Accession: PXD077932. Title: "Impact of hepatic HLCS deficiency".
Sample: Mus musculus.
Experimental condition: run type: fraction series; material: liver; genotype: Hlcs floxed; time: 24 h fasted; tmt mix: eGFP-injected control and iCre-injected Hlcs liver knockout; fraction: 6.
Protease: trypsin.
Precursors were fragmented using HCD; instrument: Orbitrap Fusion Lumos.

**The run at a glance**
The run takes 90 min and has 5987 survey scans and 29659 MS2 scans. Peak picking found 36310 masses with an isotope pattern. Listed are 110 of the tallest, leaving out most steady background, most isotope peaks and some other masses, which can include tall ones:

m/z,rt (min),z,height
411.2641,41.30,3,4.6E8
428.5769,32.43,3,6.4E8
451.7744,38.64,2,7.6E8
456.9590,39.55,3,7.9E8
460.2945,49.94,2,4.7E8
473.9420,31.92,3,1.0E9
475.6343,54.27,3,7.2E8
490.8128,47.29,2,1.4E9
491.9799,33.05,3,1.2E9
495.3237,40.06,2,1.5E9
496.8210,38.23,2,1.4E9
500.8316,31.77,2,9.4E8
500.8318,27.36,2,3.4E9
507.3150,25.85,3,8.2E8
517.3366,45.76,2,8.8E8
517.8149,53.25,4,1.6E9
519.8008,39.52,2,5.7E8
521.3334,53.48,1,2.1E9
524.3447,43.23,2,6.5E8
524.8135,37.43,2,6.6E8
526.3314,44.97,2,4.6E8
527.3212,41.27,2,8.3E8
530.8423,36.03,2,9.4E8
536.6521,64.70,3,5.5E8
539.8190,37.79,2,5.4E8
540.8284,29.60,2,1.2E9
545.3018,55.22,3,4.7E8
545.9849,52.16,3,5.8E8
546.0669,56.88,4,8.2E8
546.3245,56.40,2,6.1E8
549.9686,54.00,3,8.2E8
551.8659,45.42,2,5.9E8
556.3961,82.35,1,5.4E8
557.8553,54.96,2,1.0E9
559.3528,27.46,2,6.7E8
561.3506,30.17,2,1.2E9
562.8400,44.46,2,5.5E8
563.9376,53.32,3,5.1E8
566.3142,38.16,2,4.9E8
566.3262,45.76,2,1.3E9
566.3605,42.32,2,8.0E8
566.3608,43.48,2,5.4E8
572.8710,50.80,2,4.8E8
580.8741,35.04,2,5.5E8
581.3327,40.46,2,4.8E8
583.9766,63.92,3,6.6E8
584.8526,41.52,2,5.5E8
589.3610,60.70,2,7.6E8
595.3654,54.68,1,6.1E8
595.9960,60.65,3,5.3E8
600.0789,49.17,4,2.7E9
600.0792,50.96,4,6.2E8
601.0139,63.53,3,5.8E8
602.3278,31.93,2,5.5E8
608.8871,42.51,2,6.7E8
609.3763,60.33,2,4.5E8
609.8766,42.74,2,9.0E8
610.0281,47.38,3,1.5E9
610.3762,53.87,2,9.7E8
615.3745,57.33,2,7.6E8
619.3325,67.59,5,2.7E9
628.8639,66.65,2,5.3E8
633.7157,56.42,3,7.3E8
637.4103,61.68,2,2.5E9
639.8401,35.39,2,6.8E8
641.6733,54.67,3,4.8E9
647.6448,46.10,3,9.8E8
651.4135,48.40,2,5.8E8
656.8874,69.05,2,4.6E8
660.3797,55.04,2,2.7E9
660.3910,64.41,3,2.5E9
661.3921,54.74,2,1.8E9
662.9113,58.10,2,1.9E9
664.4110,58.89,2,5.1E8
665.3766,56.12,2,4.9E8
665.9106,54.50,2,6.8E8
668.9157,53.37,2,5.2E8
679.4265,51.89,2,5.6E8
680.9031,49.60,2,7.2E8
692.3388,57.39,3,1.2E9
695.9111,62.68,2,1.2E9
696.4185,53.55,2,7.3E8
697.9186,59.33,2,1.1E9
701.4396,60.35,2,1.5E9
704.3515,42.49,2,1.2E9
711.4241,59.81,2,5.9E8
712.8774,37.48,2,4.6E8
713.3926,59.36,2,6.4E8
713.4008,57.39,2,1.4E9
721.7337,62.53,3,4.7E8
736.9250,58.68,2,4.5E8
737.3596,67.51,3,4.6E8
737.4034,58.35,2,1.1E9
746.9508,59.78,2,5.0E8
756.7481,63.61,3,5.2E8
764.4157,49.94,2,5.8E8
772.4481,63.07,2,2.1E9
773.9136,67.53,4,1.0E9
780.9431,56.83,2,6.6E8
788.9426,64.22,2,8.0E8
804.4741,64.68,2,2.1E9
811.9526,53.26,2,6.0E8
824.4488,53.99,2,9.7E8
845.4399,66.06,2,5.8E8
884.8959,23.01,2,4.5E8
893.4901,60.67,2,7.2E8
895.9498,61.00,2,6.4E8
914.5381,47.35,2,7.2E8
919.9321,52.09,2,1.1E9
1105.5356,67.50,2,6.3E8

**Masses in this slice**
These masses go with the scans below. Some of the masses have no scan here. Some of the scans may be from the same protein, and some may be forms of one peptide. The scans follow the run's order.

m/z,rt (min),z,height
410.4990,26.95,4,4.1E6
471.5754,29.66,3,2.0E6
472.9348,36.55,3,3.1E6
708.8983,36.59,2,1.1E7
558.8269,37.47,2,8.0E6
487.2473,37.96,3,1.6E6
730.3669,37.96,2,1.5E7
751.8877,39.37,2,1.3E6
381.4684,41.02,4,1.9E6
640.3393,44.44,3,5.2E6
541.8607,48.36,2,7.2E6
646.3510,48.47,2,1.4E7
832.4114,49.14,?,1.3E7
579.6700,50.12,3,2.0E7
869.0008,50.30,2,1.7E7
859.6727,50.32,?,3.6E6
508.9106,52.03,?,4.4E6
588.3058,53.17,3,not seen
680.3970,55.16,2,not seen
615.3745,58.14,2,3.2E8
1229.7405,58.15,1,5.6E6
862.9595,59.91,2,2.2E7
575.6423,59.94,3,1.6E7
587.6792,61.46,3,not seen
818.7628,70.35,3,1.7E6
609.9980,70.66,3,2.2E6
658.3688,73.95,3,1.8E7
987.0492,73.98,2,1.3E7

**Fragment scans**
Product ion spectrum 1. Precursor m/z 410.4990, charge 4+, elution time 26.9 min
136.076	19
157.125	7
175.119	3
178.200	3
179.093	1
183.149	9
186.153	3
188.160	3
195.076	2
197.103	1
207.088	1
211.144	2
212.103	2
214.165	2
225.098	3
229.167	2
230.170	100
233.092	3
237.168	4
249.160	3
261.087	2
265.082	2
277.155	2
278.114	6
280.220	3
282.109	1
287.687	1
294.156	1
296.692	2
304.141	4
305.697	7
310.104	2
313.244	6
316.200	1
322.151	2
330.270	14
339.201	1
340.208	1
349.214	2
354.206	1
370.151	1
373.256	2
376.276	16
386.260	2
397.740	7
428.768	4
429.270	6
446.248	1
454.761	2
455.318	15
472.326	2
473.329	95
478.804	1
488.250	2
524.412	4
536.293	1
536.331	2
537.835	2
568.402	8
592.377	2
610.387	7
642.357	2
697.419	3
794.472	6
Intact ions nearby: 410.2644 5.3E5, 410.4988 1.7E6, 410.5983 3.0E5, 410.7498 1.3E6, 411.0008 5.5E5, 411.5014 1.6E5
Explained peaks:
136.076  imm Y
183.149  internal-PI-CO
197.103  internal-SH-CO
207.088  internal-SH-H2O
211.144  internal-PI
212.103  internal-NP
225.098  internal-SH
230.170  intact tag
237.168  y_2^2
249.160  internal-IY-CO
277.155  internal-IY
278.114  internal-YN
304.141  internal-PSH-H2O
305.697  y_3^2
322.151  internal-PSH
330.270  a_1
340.208  y_4-H2O^2
349.214  y_4^2
376.276  y_1
397.740  y_5^2
446.248  y_6-NH3^2
454.761  y_6^2
455.318  b_2
473.329  y_2
488.250  internal-PIYN
536.293  y_7^2
568.402  b_3
592.377  y_3-H2O
610.387  y_3
697.419  y_4
794.472  y_5
Proposed peptide: K[+229.1629]PIYNPSHPK[+229.1629]
ID confidence: 98%
Protein: Ectonucleotide pyrophosphatase/phosphodiesterase family member 1 (Enpp1, P06802)

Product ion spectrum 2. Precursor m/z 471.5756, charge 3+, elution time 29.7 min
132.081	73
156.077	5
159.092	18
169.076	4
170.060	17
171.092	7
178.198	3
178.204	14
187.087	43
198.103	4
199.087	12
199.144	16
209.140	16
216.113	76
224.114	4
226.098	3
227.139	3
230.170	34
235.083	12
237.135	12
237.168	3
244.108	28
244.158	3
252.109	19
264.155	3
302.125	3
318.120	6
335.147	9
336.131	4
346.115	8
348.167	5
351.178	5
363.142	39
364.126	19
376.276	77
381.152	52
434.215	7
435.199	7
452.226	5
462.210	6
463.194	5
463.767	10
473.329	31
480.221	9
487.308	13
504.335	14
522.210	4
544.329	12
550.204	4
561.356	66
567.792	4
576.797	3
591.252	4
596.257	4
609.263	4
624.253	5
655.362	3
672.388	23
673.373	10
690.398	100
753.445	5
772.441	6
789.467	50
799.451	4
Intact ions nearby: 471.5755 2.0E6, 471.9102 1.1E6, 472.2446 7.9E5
Explained peaks:
159.092  imm W
209.140  internal-HV-CO
216.113  a_2
224.114  internal-NH-CO
226.098  b_2-H2O
230.170  intact tag
237.135  internal-HV
244.108  b_2
244.158  y_2-NH3^2
252.109  internal-NH
351.178  internal-NHV
363.142  internal-ENH-H2O
376.276  y_1
381.152  internal-ENH
463.767  y_6^2
480.221  internal-ENHV
487.308  y_2-NH3
504.335  y_2
544.329  y_3-NH3
561.356  y_3
576.797  y_8-NH3^2
596.257  a_5
624.253  b_5
672.388  y_4-H2O
673.373  y_4-NH3
690.398  y_4
772.441  y_5-NH3
789.467  y_5
Proposed peptide: GWENHVEGQK[+229.1629]
ID confidence: 99%
Protein: Cytoplasmic dynein 1 heavy chain 1 (Dync1h1, Q9JHU4)

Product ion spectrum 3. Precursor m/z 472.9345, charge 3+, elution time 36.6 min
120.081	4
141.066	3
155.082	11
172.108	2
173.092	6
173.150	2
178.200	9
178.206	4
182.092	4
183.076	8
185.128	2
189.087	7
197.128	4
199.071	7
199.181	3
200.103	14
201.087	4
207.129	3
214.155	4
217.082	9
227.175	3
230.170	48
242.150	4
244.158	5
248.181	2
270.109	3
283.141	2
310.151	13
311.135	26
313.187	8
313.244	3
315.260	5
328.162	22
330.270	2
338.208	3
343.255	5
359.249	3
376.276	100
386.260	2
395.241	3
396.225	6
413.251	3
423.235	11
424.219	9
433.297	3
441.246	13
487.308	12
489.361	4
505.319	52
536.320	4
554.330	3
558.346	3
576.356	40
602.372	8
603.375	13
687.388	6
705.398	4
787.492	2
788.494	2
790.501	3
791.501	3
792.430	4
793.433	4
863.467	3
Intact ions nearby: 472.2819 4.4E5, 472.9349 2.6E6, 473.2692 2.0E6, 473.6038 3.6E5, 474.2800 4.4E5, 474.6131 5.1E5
Explained peaks:
172.108  a_2
173.092  internal-EA-CO
182.092  b_2-H2O
183.076  b_2-NH3
185.128  internal-LA
189.087  internal-SE-CO
199.071  internal-SE-H2O
199.181  internal-IL-CO
200.103  b_2
201.087  internal-EA
214.155  internal-QI-CO
217.082  internal-SE
227.175  internal-IL
230.170  intact tag
242.150  internal-QI
244.158  y_2-H2O^2
310.151  b_3-H2O
311.135  b_3-NH3
313.187  internal-AQI
328.162  b_3
359.249  y_1-NH3
376.276  y_1
413.251  a_4
423.235  b_4-H2O
424.219  b_4-NH3
441.246  b_4
487.308  y_2-H2O
505.319  y_2
536.320  b_5-H2O
554.330  b_5
558.346  y_3-H2O
576.356  y_3
687.388  y_4-H2O
705.398  y_4
792.430  y_5
863.467  y_6
Proposed peptide: QAQILASEAEK[+229.1629]
ID confidence: 99%
Protein: Stomatin-like protein 2, mitochondrial (Stoml2, Q99JB2)

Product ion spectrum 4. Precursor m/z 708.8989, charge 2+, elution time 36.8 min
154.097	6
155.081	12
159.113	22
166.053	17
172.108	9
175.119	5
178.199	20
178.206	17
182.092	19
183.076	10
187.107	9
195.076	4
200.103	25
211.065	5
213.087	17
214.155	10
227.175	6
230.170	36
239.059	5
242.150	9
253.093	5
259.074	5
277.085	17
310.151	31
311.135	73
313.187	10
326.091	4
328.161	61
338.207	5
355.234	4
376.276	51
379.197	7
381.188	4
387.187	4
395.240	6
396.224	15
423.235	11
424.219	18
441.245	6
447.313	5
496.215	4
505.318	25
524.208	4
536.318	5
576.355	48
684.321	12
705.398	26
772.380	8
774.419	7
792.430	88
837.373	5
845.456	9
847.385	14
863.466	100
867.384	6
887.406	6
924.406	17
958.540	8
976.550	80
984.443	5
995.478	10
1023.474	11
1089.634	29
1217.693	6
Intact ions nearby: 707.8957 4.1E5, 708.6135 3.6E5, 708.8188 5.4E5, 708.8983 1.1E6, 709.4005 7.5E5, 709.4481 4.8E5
Same neutral mass as scan 3, at another charge and at about the same time. The peaks in common include scan 3's b_3, b_4, y_1, y_2, y_3, y_4, y_5 and y_6.
Explained peaks:
172.108  a_2
182.092  b_2-H2O
183.076  b_2-NH3
200.103  b_2
214.155  internal-QI-CO
227.175  internal-IL
230.170  intact tag
242.150  internal-QI
310.151  b_3-H2O
311.135  b_3-NH3
313.187  internal-AQI
328.161  b_3
355.234  internal-QIL
376.276  y_1
423.235  b_4-H2O
424.219  b_4-NH3
441.245  b_4
505.318  y_2
536.318  b_5-H2O
576.355  y_3
705.398  y_4
774.419  y_5-H2O
792.430  y_5
845.456  y_6-H2O
863.466  y_6
958.540  y_7-H2O
976.550  y_7
1089.634  y_8
1217.693  y_9
Proposed peptide: QAQILASEAEK[+229.1629]
ID confidence: 99%
Protein: Stomatin-like protein 2, mitochondrial (Stoml2, Q99JB2)

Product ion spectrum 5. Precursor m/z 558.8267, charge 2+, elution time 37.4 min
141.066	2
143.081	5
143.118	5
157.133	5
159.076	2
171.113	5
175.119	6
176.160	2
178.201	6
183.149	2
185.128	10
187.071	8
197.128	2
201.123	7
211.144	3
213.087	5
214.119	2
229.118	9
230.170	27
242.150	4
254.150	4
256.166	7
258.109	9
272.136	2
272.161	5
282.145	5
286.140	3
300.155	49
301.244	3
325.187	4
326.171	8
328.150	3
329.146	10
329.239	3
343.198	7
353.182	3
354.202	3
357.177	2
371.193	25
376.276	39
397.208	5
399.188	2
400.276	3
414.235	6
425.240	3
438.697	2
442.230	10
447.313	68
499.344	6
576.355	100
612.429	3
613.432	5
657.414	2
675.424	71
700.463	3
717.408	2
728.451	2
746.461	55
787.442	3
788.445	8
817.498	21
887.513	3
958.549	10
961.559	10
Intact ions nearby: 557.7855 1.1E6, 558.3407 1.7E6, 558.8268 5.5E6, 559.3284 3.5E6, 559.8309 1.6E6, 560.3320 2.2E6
Explained peaks:
143.081  internal-AA
143.118  internal-AV-CO
157.133  internal-LA-CO
159.076  a_2
171.113  internal-AV
185.128  internal-LA
187.071  b_2
201.123  internal-DL-CO
229.118  internal-DL
230.170  intact tag
242.150  internal-AAV
256.166  internal-LAA
272.161  a_3
282.145  b_3-H2O
300.155  b_3
343.198  a_4
353.182  b_4-H2O
371.193  b_4
376.276  y_1
414.235  a_5
442.230  b_5
447.313  y_2
576.355  y_3
657.414  y_4-H2O
675.424  y_4
728.451  y_5-H2O
746.461  y_5
817.498  y_6
Proposed peptide: ADLAAVEAK[+229.1629]
ID confidence: 99%
Protein: Cytoplasmic dynein 1 heavy chain 1 (Dync1h1, Q9JHU4)

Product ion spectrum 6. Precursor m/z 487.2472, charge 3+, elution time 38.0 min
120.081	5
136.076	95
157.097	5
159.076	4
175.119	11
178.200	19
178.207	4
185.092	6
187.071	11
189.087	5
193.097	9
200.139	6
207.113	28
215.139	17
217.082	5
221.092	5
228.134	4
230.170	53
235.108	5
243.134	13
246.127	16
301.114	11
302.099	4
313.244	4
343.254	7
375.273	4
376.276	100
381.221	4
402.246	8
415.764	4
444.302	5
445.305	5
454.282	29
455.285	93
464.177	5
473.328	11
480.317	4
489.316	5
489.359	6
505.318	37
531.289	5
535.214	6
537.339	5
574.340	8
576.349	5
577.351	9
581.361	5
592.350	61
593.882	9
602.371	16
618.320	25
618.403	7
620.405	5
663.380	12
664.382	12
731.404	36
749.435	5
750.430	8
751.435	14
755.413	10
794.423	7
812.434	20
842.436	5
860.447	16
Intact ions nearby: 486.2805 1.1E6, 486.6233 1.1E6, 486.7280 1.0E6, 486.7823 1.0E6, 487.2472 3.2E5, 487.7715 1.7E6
Explained peaks:
136.076  imm Y
207.113  a_2
230.170  intact tag
235.108  b_2
301.114  internal-GEN
376.276  y_1
464.177  internal-YGEN
505.318  y_2
535.214  b_5
574.340  y_3-H2O
592.350  y_3
755.413  y_4
794.423  y_5-H2O
812.434  y_5
Proposed peptide: AYGENIGYSEK[+229.1629]
ID confidence: 99%
Protein: Sodium/potassium-transporting ATPase subunit beta-1 (Atp1b1, P14094)

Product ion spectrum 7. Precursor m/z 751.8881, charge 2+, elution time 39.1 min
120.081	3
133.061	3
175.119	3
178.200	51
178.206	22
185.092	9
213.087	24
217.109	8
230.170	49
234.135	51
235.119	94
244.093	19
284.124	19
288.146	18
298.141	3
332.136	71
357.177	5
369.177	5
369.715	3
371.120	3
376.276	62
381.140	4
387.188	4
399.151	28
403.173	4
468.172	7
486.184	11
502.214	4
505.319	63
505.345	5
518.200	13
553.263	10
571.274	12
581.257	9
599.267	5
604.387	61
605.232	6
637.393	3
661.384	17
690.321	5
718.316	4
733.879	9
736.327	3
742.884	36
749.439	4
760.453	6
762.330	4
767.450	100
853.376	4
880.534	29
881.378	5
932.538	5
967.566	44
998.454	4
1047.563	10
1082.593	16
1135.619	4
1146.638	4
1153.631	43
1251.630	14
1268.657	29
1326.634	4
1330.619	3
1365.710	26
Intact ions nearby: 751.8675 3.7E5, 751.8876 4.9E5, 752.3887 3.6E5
Explained peaks:
185.092  internal-PD-CO
213.087  internal-PD
217.109  b_2-H2O
230.170  intact tag
235.119  b_2
284.124  internal-PDA
332.136  b_3-H2O
376.276  y_1
387.188  internal-ADSL
399.151  internal-PDAD
403.173  b_4-H2O
486.184  internal-PDADS
505.319  y_2
518.200  b_5-H2O
599.267  internal-PDADSL
604.387  y_3
605.232  b_6-H2O
718.316  b_7-H2O
736.327  b_7
742.884  precursor-H2O^2
749.439  y_4-H2O
767.450  y_4
880.534  y_5
881.378  b_8-H2O
967.566  y_6
998.454  b_9
1082.593  y_7
1135.619  y_8-H2O
1153.631  y_8
1251.630  y_9-NH3
1268.657  y_9
1365.710  y_10
Proposed peptide: HPDADSLYVEK[+229.1629]
ID confidence: 99%
Protein: Tyrosine--tRNA ligase, cytoplasmic (Yars1, Q91WQ3)

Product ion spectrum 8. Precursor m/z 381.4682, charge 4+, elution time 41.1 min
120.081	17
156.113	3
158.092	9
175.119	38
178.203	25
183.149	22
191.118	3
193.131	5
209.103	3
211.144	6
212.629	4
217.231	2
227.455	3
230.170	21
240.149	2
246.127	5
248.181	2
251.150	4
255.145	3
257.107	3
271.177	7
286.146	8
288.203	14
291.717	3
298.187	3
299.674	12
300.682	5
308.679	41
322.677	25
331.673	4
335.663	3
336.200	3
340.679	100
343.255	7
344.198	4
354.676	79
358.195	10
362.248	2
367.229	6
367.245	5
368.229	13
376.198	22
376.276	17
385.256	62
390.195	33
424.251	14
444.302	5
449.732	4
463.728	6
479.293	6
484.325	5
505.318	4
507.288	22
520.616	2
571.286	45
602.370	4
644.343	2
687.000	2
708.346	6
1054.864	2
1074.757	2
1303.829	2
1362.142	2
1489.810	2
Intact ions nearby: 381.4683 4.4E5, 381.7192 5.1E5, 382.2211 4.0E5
Explained peaks:
120.081  imm F
158.092  y_1-NH3
175.119  y_1
183.149  internal-PI-CO
193.131  y_3^2
209.103  internal-HA
211.144  internal-PI
212.629  b_2^2
230.170  intact tag
271.177  y_2-NH3
286.146  b_3^2
288.203  y_2
354.676  b_4^2
367.229  b_1
367.245  y_3-H2O
368.229  y_3-NH3
385.256  y_3
390.195  b_5^2
424.251  b_2
463.728  b_6^2
484.325  y_4
507.288  b_3-CH4SO
571.286  b_3
644.343  b_4-CH4SO
708.346  b_4
Proposed peptide: [+229.1629]-HGM[+15.9949]HAFIVPIR
ID confidence: 99%
Protein: Peroxisomal acyl-coenzyme A oxidase 2 (Acox2, Q9QXD1)

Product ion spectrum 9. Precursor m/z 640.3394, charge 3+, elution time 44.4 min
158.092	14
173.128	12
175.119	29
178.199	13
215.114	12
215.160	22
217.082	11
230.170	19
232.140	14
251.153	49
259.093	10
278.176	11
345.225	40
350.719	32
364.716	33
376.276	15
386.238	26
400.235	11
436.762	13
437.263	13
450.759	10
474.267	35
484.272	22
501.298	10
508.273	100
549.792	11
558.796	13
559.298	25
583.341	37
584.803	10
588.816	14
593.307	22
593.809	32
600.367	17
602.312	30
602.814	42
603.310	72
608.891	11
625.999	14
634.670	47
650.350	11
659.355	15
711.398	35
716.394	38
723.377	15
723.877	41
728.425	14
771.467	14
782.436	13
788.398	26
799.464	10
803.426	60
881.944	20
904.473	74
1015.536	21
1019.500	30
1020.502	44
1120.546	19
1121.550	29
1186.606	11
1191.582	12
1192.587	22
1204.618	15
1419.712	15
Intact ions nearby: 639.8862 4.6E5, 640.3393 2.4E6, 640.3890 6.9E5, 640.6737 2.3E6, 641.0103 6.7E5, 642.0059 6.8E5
Explained peaks:
158.092  y_1-NH3
175.119  y_1
215.114  y_2-NH3
217.082  internal-TD
230.170  intact tag
232.140  y_2
251.153  b_2^2
259.093  internal-EE
345.225  y_3
364.716  b_4^2
400.235  b_5^2
450.759  b_6^2
474.267  y_4
484.272  b_2-NH3
501.298  b_2
508.273  b_7^2
549.792  b_8-H2O^2
558.796  b_8^2
583.341  b_3-NH3
593.307  b_9-H2O^2
600.367  b_3
602.312  b_9^2
602.814  b_9^2+i
603.310  y_5
634.670  precursor-NH3^3
711.398  b_4-NH3
716.394  y_6
723.377  b_11^2
728.425  b_4
771.467  a_5
782.436  b_5-NH3
799.464  b_5
803.426  y_7
904.473  y_8
1015.536  b_7
1019.500  y_9
1120.546  y_10
1191.582  y_11
Proposed peptide: [+229.1629]-RDVQATDTSIEELGR
ID confidence: 99%
Protein: Stomatin-like protein 2, mitochondrial (Stoml2, Q99JB2)

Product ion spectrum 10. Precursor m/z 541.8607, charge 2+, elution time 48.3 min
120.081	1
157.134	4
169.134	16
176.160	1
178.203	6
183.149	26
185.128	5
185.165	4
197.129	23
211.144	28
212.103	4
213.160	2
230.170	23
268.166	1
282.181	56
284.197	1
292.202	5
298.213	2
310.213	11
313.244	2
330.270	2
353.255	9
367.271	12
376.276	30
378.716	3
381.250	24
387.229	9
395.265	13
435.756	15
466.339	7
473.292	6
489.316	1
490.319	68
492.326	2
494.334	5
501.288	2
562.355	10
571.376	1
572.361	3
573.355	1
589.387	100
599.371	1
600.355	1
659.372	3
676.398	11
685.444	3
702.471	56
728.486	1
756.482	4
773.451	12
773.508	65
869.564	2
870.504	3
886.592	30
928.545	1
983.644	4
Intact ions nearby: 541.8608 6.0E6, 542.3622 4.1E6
Explained peaks:
157.134  internal-LA-CO
169.134  a_2
183.149  internal-PL-CO
185.128  internal-LA
185.165  internal-IV-CO
197.129  b_2
211.144  internal-PL
213.160  internal-IV
230.170  intact tag
282.181  internal-PLA
284.197  internal-AIV
292.202  b_3-H2O
298.213  internal-LAI
310.213  b_3
353.255  a_4
376.276  y_1
381.250  b_4
395.265  internal-PLAI
466.339  a_5
473.292  y_2-NH3
490.319  y_2
492.326  y_7^2
494.334  b_5
571.376  y_3-H2O
572.361  y_3-NH3
589.387  y_3
685.444  y_4-NH3
702.471  y_4
756.482  y_5-NH3
773.508  y_5
869.564  y_6-NH3
886.592  y_6
983.644  y_7
Proposed peptide: VPLAIVNK[+229.1629]
ID confidence: 99%
Protein: Cytoplasmic dynein 1 heavy chain 1 (Dync1h1, Q9JHU4)

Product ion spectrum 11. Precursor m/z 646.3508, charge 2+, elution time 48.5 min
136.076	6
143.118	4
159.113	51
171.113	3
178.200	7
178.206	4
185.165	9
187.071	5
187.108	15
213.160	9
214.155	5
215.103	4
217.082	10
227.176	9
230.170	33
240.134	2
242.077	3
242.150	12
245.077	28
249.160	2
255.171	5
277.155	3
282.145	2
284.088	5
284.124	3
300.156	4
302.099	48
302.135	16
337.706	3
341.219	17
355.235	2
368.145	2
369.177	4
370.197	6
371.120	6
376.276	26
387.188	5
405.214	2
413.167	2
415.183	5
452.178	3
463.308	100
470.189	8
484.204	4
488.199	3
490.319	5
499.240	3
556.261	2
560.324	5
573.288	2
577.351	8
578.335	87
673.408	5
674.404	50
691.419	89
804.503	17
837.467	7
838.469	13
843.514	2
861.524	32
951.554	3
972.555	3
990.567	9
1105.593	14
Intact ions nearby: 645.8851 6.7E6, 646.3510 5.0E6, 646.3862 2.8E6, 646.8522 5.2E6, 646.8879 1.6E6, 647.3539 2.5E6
Explained peaks:
143.118  internal-GL-CO
159.113  a_2
171.113  internal-GL
187.071  internal-EG
187.108  b_2
215.103  internal-VD
217.082  internal-DE-CO
227.176  internal-LL
230.170  intact tag
245.077  internal-DE
282.145  internal-EGL-H2O
284.088  internal-DEG-H2O
284.124  b_3-H2O
300.156  internal-EGL
302.099  internal-DEG
302.135  b_3
376.276  y_1
413.167  b_4-H2O
415.183  internal-DEGL
463.308  y_2
470.189  b_5-H2O
488.199  b_5
560.324  y_3-H2O
578.335  y_3
673.408  y_4-H2O
691.419  y_4
804.503  y_5
843.514  y_6-H2O
861.524  y_6
972.555  y_7-H2O
990.567  y_7
1105.593  y_8
Proposed peptide: SVDEGLLDSK[+229.1629]
ID confidence: 99%
Protein: Guanidino acid hydrolase, mitochondrial (Agmat, A2AS89)

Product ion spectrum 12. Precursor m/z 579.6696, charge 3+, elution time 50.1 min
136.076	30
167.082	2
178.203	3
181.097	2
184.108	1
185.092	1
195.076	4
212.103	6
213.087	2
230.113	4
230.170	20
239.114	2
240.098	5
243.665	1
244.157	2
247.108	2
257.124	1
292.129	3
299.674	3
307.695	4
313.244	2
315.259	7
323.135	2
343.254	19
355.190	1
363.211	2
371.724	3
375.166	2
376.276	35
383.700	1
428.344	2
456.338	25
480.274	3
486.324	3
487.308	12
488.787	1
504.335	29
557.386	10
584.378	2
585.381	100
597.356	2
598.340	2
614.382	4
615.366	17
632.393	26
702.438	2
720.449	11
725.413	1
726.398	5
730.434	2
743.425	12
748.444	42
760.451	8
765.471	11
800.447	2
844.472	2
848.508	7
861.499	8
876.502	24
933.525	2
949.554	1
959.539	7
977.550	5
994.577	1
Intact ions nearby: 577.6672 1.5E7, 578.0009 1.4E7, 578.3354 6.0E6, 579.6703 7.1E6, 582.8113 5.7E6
Explained peaks:
136.076  imm Y
212.103  internal-QT-H2O
230.113  internal-QT
230.170  intact tag
244.157  y_2-NH3^2
257.124  internal-QQ
292.129  internal-YQ
315.259  a_1
343.254  b_1
376.276  y_1
428.344  a_2
456.338  b_2
486.324  y_2-H2O
487.308  y_2-NH3
504.335  y_2
557.386  a_3
585.381  b_3
614.382  y_3-H2O
615.366  y_3-NH3
632.393  y_3
720.449  a_4
730.434  b_4-H2O
743.425  y_4-NH3
748.444  b_4
760.451  y_4
844.472  y_5-NH3
848.508  a_5
861.499  y_5
876.502  b_5
949.554  a_6
959.539  b_6-H2O
977.550  b_6
Proposed peptide: [+229.1629]-ILEYQTQQQK[+229.1629]
ID confidence: 99%
Protein: Peroxisomal acyl-coenzyme A oxidase 2 (Acox2, Q9QXD1)

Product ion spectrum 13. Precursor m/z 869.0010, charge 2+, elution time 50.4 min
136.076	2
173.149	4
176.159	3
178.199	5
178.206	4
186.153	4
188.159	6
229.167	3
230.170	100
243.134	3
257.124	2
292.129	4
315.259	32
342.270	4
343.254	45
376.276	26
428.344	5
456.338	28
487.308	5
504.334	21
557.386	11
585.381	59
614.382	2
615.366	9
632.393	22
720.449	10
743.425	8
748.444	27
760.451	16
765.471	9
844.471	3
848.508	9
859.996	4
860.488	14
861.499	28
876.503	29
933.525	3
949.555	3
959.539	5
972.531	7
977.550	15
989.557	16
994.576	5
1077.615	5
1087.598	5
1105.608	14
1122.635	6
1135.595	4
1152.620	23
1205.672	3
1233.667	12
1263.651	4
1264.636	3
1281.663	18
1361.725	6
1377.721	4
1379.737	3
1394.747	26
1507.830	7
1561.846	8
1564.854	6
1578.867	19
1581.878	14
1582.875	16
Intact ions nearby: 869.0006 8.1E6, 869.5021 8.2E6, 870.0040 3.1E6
The same neutral mass as scan 12, at another charge and at about the same time. Shared peaks include scan 12's b_4, b_5, b_6, y_1, y_2, y_3, y_4 and y_5.
Explained peaks:
136.076  imm Y
230.170  intact tag
243.134  internal-LE
257.124  internal-QQ
292.129  internal-YQ
315.259  a_1
343.254  b_1
376.276  y_1
428.344  a_2
456.338  b_2
487.308  y_2-NH3
504.334  y_2
557.386  a_3
585.381  b_3
614.382  y_3-H2O
615.366  y_3-NH3
632.393  y_3
720.449  a_4
743.425  y_4-NH3
748.444  b_4
760.451  y_4
844.471  y_5-NH3
848.508  a_5
859.996  precursor-H2O^2
860.488  precursor-NH3^2
861.499  y_5
876.503  b_5
949.555  a_6
959.539  b_6-H2O
972.531  y_6-NH3
977.550  b_6
989.557  y_6
1077.615  a_7
1087.598  b_7-H2O
1105.608  b_7
1135.595  y_7-NH3
1152.620  y_7
1205.672  a_8
1233.667  b_8
1263.651  y_8-H2O
1264.636  y_8-NH3
1281.663  y_8
1361.725  b_9
1377.721  y_9-NH3
1394.747  y_9
Proposed peptide: [+229.1629]-ILEYQTQQQK[+229.1629]
ID confidence: 99%
Protein: Peroxisomal acyl-coenzyme A oxidase 2 (Acox2, Q9QXD1)

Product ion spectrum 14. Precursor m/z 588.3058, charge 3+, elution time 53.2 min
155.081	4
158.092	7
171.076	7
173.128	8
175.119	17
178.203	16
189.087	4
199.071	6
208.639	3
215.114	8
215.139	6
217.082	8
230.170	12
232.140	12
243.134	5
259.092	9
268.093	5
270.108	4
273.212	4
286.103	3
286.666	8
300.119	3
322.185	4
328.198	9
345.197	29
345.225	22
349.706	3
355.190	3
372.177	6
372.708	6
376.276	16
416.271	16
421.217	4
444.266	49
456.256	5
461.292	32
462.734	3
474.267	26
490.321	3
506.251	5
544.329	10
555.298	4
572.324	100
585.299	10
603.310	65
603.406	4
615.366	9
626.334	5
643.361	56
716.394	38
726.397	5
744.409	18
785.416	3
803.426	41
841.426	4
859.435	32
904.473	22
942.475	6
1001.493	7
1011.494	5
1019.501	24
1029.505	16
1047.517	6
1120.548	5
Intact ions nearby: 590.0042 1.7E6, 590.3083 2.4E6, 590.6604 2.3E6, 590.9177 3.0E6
Relative to scan 9, this peptide measures about 156.10 Da lighter. Recurring here: scan 9's y_3, y_4, y_5, y_6, y_7, y_8, y_9 and y_10. Shifted by that mass: that scan's b_2 to 345.197 (b_1 here), b_3 to 444.266 (b_2 here), b_4 to 572.324 (b_3 here), b_5 to 643.361 (b_4 here), b_7 to 859.435 (b_6 here).
Explained peaks:
158.092  y_1-NH3
171.076  internal-TS-H2O
175.119  y_1
189.087  internal-TS
199.071  internal-TD-H2O
215.114  y_2-NH3
215.139  internal-IE-CO
217.082  internal-TD
230.170  intact tag
232.140  y_2
243.134  internal-IE
259.092  internal-EE
328.198  y_3-NH3
345.197  b_1
345.225  y_3
372.177  internal-IEE
416.271  a_2
444.266  b_2
456.256  y_4-H2O
474.267  y_4
544.329  a_3
555.298  b_3-NH3
572.324  b_3
585.299  y_5-H2O
603.310  y_5
615.366  a_4
626.334  b_4-NH3
643.361  b_4
716.394  y_6
726.397  b_5-H2O
744.409  b_5
785.416  y_7-H2O
803.426  y_7
841.426  b_6-H2O
859.435  b_6
904.473  y_8
942.475  b_7-H2O
1001.493  y_9-H2O
1019.501  y_9
1029.505  b_8-H2O
1047.517  b_8
1120.548  y_10
Proposed peptide: [+229.1629]-DVQATDTSIEELGR
ID confidence: 99%
Protein: Stomatin-like protein 2, mitochondrial (Stoml2, Q99JB2)

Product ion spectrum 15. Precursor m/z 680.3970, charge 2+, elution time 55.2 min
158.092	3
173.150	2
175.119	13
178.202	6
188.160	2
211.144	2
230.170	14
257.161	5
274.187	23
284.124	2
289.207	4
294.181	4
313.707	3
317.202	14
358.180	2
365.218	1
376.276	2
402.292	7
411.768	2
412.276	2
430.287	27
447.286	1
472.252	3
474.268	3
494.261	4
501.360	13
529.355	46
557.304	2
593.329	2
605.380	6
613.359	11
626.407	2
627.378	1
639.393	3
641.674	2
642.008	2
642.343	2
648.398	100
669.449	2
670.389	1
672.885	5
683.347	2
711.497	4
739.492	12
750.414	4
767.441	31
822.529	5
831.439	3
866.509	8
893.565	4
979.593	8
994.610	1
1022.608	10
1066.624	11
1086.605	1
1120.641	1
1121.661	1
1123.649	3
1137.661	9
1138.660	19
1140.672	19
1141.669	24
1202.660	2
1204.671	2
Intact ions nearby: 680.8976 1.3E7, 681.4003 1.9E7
Explained peaks:
158.092  y_1-NH3
175.119  y_1
230.170  intact tag
257.161  y_2-NH3
274.187  y_2
289.207  a_1
317.202  b_1
358.180  internal-PLM[+15.9949]
402.292  a_2
412.276  b_2-H2O
430.287  b_2
474.268  y_4
501.360  a_3
529.355  b_3
557.304  y_5-CH4SO
626.407  b_4
648.398  precursor-CH4SO^2
670.389  y_6-CH4SO
711.497  a_5
739.492  b_5
767.441  y_7-CH4SO
822.529  b_6-CH4SO
831.439  y_7
866.509  y_8-CH4SO
893.565  b_7-CH4SO
979.593  y_9-CH4SO
1022.608  b_8-CH4SO
1086.605  b_8
Proposed peptide: [+229.1629]-SLVPLM[+15.9949]AEVR
ID confidence: 99%
Protein: Guanidino acid hydrolase, mitochondrial (Agmat, A2AS89)

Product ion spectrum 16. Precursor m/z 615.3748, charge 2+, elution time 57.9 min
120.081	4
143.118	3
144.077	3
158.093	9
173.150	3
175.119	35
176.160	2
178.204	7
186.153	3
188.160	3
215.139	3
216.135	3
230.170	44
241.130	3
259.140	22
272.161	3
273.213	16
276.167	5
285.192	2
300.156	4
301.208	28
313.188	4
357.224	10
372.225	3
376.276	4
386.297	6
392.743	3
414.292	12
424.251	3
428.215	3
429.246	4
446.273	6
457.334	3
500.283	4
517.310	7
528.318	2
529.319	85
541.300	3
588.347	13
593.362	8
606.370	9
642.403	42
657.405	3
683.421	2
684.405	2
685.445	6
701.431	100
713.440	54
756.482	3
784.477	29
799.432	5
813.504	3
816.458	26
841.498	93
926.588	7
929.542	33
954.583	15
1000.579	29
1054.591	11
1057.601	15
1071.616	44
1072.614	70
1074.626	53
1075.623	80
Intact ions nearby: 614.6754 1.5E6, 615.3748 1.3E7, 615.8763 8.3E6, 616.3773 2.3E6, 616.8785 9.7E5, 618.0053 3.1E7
Explained peaks:
158.093  y_1-NH3
175.119  y_1
215.139  internal-IT
230.170  intact tag
259.140  y_2-NH3
272.161  internal-GIT
273.213  a_1
276.167  y_2
300.156  internal-DLA
301.208  b_1
313.188  internal-LAAG
372.225  y_3-NH3
386.297  a_2
414.292  b_2
429.246  y_4-NH3
446.273  y_4
500.283  y_5-NH3
517.310  y_5
529.319  b_3
588.347  y_6
606.370  precursor-H2O^2
642.403  b_4
683.421  y_7-H2O
684.405  y_7-NH3
685.445  a_5
701.431  y_7
713.440  b_5
756.482  a_6
784.477  b_6
799.432  y_8-NH3
813.504  a_7
816.458  y_8
841.498  b_7
926.588  a_8
929.542  y_9
954.583  b_8
Proposed peptide: [+229.1629]-ALDLAAGITR
ID confidence: 99%
Protein: Receptor expression-enhancing protein 6 (Reep6, Q9JM62)

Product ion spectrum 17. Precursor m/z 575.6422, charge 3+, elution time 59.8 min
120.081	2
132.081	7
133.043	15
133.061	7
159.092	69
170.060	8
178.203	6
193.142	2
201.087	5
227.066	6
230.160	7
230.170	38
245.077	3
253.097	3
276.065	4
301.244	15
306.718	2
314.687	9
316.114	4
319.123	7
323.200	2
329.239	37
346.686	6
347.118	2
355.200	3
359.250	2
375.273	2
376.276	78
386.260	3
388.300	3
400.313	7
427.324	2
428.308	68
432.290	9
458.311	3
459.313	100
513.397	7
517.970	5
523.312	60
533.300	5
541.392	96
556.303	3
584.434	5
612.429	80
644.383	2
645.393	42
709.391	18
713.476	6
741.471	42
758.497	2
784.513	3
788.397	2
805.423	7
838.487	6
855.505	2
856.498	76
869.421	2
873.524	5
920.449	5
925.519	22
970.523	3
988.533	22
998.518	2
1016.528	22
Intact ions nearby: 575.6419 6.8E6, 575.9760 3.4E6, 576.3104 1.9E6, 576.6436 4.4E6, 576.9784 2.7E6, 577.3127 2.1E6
Explained peaks:
133.043  imm C(cam)
159.092  imm W
201.087  internal-AE
227.066  internal-ED-H2O
230.170  intact tag
245.077  internal-ED
276.065  internal-DC[+57.0215]
301.244  a_1
316.114  internal-AED
319.123  internal-C[+57.0215]W-CO
323.200  y_3-CH4SO^2
329.239  b_1
346.686  y_3-NH3^2
347.118  internal-C[+57.0215]W
355.200  y_3^2
359.250  y_1-NH3
376.276  y_1
400.313  a_2
428.308  b_2
459.313  y_2-CH4SO
513.397  a_3
523.312  y_2
541.392  b_3
584.434  a_4
612.429  b_4
645.393  y_3-CH4SO
709.391  y_3
713.476  a_5
741.471  b_5
805.423  y_4-CH4SO
838.487  b_6-H2O
856.498  b_6
869.421  y_4
920.449  y_5-CH4SO
988.533  a_7
998.518  b_7-H2O
1016.528  b_7
Proposed peptide: [+229.1629]-VVLAEDC[+57.0215]WM[+15.9949]K[+229.1629]
ID confidence: 99%
Protein: Guanidino acid hydrolase, mitochondrial (Agmat, A2AS89)

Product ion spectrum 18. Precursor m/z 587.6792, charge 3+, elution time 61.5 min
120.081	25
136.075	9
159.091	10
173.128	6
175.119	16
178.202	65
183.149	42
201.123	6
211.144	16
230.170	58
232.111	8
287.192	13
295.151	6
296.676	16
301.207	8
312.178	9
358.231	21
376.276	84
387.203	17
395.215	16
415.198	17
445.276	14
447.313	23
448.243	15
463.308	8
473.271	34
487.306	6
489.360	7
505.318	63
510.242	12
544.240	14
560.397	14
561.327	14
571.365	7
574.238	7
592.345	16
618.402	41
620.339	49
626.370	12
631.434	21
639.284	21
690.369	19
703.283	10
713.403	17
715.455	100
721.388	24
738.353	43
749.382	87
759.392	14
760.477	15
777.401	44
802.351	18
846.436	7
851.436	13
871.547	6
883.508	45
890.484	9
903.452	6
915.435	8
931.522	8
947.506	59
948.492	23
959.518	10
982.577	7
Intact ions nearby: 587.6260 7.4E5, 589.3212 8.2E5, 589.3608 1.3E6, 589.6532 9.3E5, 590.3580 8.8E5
Explained peaks:
230.170  intact tag
301.207  b_1
358.231  y_4^2
376.276  y_1
448.243  b_2
487.306  y_2-H2O
505.318  y_2
561.327  b_3
592.345  y_9-NH3^2
618.402  y_3
626.370  b_4-CH4SO
690.369  b_4
713.403  b_5-CH4SO
715.455  y_4
759.392  b_5-H2O
777.401  b_5
871.547  y_6
883.508  b_7-CH4SO
890.484  b_6
947.506  b_7
982.577  b_8-CH4SO
Proposed peptide: [+229.1629]-AM[+15.9949]LESIGVPLEK[+229.1629]
ID confidence: 99%
Protein: Tyrosine--tRNA ligase, cytoplasmic (Yars1, Q91WQ3)

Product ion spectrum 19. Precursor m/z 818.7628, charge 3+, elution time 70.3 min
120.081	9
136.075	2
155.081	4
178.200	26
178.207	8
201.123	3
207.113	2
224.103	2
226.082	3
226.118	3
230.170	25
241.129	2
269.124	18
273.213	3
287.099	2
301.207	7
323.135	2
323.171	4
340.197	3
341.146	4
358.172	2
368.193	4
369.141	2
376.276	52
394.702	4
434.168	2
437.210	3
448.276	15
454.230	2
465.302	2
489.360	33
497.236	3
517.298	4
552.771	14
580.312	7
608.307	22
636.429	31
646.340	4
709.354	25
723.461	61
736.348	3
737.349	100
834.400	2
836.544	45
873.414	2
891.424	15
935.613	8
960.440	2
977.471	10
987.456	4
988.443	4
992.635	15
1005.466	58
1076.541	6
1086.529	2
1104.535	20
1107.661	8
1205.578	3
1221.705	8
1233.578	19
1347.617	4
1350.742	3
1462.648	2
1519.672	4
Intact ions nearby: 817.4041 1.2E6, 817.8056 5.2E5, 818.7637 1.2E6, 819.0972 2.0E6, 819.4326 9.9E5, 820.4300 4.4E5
Explained peaks:
120.081  imm F
155.081  internal-PG
201.123  internal-LS
230.170  intact tag
269.124  internal-PGN
273.213  a_1
287.099  internal-NN[+0.9840]G
301.207  b_1
368.193  internal-PGNV
376.276  y_1
448.276  b_2
489.360  y_2
497.236  internal-PGNVE
580.312  a_3
608.307  b_3
636.429  y_3
709.354  a_4
723.461  y_4
737.349  b_4
834.400  b_5
836.544  y_5
873.414  b_6-H2O
891.424  b_6
935.613  y_6
977.471  a_7
987.456  b_7-H2O
988.443  b_7-NH3
992.635  y_7
1005.466  b_7
1076.541  a_8
1086.529  b_8-H2O
1104.535  b_8
1107.661  y_8
1205.578  a_9
1221.705  y_9
1233.578  b_9
1347.617  b_10
1350.742  y_10
1462.648  b_11
1519.672  b_12
Proposed peptide: [+229.1629]-AFC[+57.0215]EPGNVENN[+0.9840]GVLSFIK[+229.1629]
ID confidence: 99%
Protein: Tyrosine--tRNA ligase, cytoplasmic (Yars1, Q91WQ3)

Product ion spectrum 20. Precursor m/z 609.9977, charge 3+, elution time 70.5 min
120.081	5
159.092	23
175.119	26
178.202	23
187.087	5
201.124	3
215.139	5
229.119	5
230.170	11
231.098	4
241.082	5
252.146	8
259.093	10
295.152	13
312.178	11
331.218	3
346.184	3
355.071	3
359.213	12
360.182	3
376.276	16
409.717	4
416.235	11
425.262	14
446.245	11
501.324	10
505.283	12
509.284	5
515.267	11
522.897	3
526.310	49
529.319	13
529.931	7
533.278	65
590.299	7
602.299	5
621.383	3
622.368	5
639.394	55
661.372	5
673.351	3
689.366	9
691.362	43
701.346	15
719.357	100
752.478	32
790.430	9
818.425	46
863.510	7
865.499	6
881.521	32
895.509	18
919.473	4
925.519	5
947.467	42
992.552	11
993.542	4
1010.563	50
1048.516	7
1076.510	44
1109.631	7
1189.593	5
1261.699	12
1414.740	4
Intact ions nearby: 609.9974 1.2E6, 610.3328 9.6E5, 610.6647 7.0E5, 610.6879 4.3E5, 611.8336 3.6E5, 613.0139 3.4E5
Explained peaks:
159.092  imm W
175.119  y_1
201.124  internal-VE-CO
215.139  internal-LT
229.119  internal-VE
230.170  intact tag
231.098  internal-EE-CO
241.082  internal-EE-H2O
259.093  internal-EE
295.152  y_2-NH3
312.178  y_2
331.218  a_1
359.213  b_1
425.262  y_3
446.245  b_2
505.283  a_3
509.284  y_4-NH3
515.267  b_3-H2O
526.310  y_4
533.278  b_3
621.383  y_5-H2O
622.368  y_5-NH3
639.394  y_5
691.362  a_4
701.346  b_4-H2O
719.357  b_4
752.478  y_6
790.430  a_5
818.425  b_5
863.510  y_7-H2O
881.521  y_7
919.473  a_6
947.467  b_6
992.552  y_8-H2O
993.542  y_8-NH3
1010.563  y_8
1048.516  a_7
1076.510  b_7
1109.631  y_9
1189.593  b_8
Proposed peptide: [+229.1629]-ESSWVEELLTLHR
ID confidence: 99%
Protein: Ectonucleotide pyrophosphatase/phosphodiesterase family member 1 (Enpp1, P06802)

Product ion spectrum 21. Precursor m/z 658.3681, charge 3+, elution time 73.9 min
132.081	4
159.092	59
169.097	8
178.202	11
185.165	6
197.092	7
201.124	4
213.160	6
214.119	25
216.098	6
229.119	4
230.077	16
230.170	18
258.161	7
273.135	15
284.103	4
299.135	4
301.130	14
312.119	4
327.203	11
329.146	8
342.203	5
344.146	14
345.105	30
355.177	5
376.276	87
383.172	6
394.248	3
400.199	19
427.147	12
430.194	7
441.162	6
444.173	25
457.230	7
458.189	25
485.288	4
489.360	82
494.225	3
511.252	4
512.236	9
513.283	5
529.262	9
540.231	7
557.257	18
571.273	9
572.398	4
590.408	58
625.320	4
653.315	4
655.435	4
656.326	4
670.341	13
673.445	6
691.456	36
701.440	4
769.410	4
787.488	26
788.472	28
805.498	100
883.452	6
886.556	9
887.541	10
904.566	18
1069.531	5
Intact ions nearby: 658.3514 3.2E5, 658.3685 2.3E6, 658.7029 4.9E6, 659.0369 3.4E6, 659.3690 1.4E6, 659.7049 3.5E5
Explained peaks:
159.092  imm W
185.165  internal-IV-CO
197.092  b_2-NH3
201.124  internal-DI-CO
213.160  internal-IV
214.119  b_2
216.098  internal-NT
229.119  internal-DI
230.077  internal-ND
230.170  intact tag
273.135  internal-NW-CO
301.130  internal-NW
312.119  b_3-NH3
327.203  internal-IVN
329.146  b_3
342.203  internal-DII
344.146  internal-DDI
345.105  internal-NDD
376.276  y_1
394.248  y_5-H2O^2
400.199  internal-VNW
427.147  b_4-NH3
444.173  b_4
457.230  internal-DDII
458.189  internal-NDDI
489.360  y_2
513.283  internal-IVNW
529.262  a_5
540.231  b_5-NH3
557.257  b_5
572.398  y_3-H2O
590.408  y_3
653.315  b_6-NH3
670.341  b_6
673.445  y_4-H2O
691.456  y_4
769.410  b_7
787.488  y_5-H2O
788.472  y_5-NH3
805.498  y_5
883.452  b_8
886.556  y_6-H2O
887.541  y_6-NH3
904.566  y_6
1069.531  b_9
Proposed peptide: VNDDIIVNWVNTTLK[+229.1629]
ID confidence: 99%
Protein: Plastin-2 (Lcp1, Q61233)

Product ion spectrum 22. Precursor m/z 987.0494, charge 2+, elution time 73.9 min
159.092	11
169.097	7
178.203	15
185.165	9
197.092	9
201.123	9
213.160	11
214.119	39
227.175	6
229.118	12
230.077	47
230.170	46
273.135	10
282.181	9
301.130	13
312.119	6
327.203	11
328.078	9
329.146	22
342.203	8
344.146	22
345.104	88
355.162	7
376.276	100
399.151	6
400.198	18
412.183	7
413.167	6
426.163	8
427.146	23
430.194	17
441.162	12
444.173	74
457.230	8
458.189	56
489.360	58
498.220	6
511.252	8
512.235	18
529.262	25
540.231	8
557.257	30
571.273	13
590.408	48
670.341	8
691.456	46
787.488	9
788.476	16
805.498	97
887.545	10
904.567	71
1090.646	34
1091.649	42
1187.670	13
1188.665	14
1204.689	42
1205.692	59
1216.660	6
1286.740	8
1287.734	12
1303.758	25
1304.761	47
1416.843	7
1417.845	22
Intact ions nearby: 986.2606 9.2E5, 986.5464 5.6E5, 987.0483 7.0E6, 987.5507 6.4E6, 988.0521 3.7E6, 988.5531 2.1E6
The same neutral mass as scan 21, at another charge and at about the same time. The peaks in common include scan 21's b_5, b_6, y_1, y_2, y_3, y_4, y_5 and y_6.
Explained peaks:
159.092  imm W
185.165  internal-IV-CO
197.092  b_2-NH3
201.123  internal-DI-CO
213.160  internal-IV
214.119  b_2
227.175  internal-II
229.118  internal-DI
230.077  internal-ND
230.170  intact tag
273.135  internal-NW-CO
301.130  internal-NW
312.119  b_3-NH3
327.203  internal-IVN
329.146  b_3
342.203  internal-DII
344.146  internal-DDI
345.104  internal-NDD
376.276  y_1
400.198  internal-VNW
426.163  b_4-H2O
427.146  b_4-NH3
444.173  b_4
457.230  internal-DDII
458.189  internal-NDDI
489.360  y_2
529.262  a_5
540.231  b_5-NH3
557.257  b_5
590.408  y_3
670.341  b_6
691.456  y_4
787.488  y_5-H2O
788.476  y_5-NH3
805.498  y_5
887.545  y_6-NH3
904.567  y_6
1090.646  y_7
1091.649  y_7+i
1187.670  y_8-NH3
1188.665  y_8-NH3+i
1204.689  y_8
1205.692  y_8+i
1286.740  y_9-NH3
1287.734  y_9-NH3+i
1303.758  y_9
1416.843  y_10
Proposed peptide: VNDDIIVNWVNTTLK[+229.1629]
ID confidence: 99%
Protein: Plastin-2 (Lcp1, Q61233)

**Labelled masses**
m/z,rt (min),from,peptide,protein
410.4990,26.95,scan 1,K[+229.1629]PIYNPSHPK[+229.1629],Enpp1
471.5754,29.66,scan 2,GWENHVEGQK[+229.1629],Dync1h1
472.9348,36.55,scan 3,QAQILASEAEK[+229.1629],Stoml2
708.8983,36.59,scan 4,QAQILASEAEK[+229.1629],Stoml2
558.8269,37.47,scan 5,ADLAAVEAK[+229.1629],Dync1h1
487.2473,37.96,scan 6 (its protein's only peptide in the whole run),AYGENIGYSEK[+229.1629],Atp1b1 (rests on one peptide)
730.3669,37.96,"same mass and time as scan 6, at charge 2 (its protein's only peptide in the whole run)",AYGENIGYSEK[+229.1629],Atp1b1 (rests on one peptide)
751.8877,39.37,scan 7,HPDADSLYVEK[+229.1629],Yars1
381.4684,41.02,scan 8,[+229.1629]-HGM[+15.9949]HAFIVPIR,Acox2
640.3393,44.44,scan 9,[+229.1629]-RDVQATDTSIEELGR,Stoml2
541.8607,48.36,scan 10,VPLAIVNK[+229.1629],Dync1h1
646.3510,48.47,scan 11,SVDEGLLDSK[+229.1629],Agmat
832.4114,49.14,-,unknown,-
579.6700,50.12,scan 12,[+229.1629]-ILEYQTQQQK[+229.1629],Acox2
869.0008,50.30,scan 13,[+229.1629]-ILEYQTQQQK[+229.1629],Acox2
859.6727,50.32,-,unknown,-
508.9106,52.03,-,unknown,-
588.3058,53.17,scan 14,[+229.1629]-DVQATDTSIEELGR,Stoml2
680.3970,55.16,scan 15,[+229.1629]-SLVPLM[+15.9949]AEVR,Agmat
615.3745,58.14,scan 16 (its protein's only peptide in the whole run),[+229.1629]-ALDLAAGITR,Reep6 (rests on one peptide)
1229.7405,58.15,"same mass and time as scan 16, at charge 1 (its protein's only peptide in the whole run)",[+229.1629]-ALDLAAGITR,Reep6 (rests on one peptide)
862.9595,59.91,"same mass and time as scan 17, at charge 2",[+229.1629]-VVLAEDC[+57.0215]WM[+15.9949]K[+229.1629],Agmat
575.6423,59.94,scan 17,[+229.1629]-VVLAEDC[+57.0215]WM[+15.9949]K[+229.1629],Agmat
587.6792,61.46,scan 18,[+229.1629]-AM[+15.9949]LESIGVPLEK[+229.1629],Yars1
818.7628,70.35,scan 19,[+229.1629]-AFC[+57.0215]EPGNVENN[+0.9840]GVLSFIK[+229.1629],Yars1
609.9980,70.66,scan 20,[+229.1629]-ESSWVEELLTLHR,Enpp1
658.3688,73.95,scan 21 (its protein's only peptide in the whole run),VNDDIIVNWVNTTLK[+229.1629],Lcp1 (rests on one peptide)
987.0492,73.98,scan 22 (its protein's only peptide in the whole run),VNDDIIVNWVNTTLK[+229.1629],Lcp1 (rests on one peptide)

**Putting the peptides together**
- Scans 1 and 20: 2 peptides of Ectonucleotide pyrophosphatase/phosphodiesterase family member 1 (Enpp1, P06802). These scans cover residues 579-588 and 855-867 of its 906 residues.
- Scans 2, 5 and 10: 3 peptides of Cytoplasmic dynein 1 heavy chain 1 (Dync1h1, Q9JHU4). These scans cover residues 670-679, 758-765 and 3461-3469 of its 4644 residues.
- Scans 3, 4, 9 and 14: 3 peptides of Stomatin-like protein 2, mitochondrial (Stoml2, Q99JB2). These scans cover residues 223-233 and 335-349 of its 353 residues.
- Scans 7, 18 and 19: 3 peptides of Tyrosine--tRNA ligase, cytoplasmic (Yars1, Q91WQ3). These scans cover residues 103-114, 248-265 and 381-391 of its 528 residues.
- Scans 8, 12 and 13: 2 peptides of Peroxisomal acyl-coenzyme A oxidase 2 (Acox2, Q9QXD1). These scans cover residues 215-225 and 337-346 of its 681 residues.
- Scans 11, 15 and 17: 3 peptides of Guanidino acid hydrolase, mitochondrial (Agmat, A2AS89). These scans cover residues 214-223 and 250-269 of its 358 residues.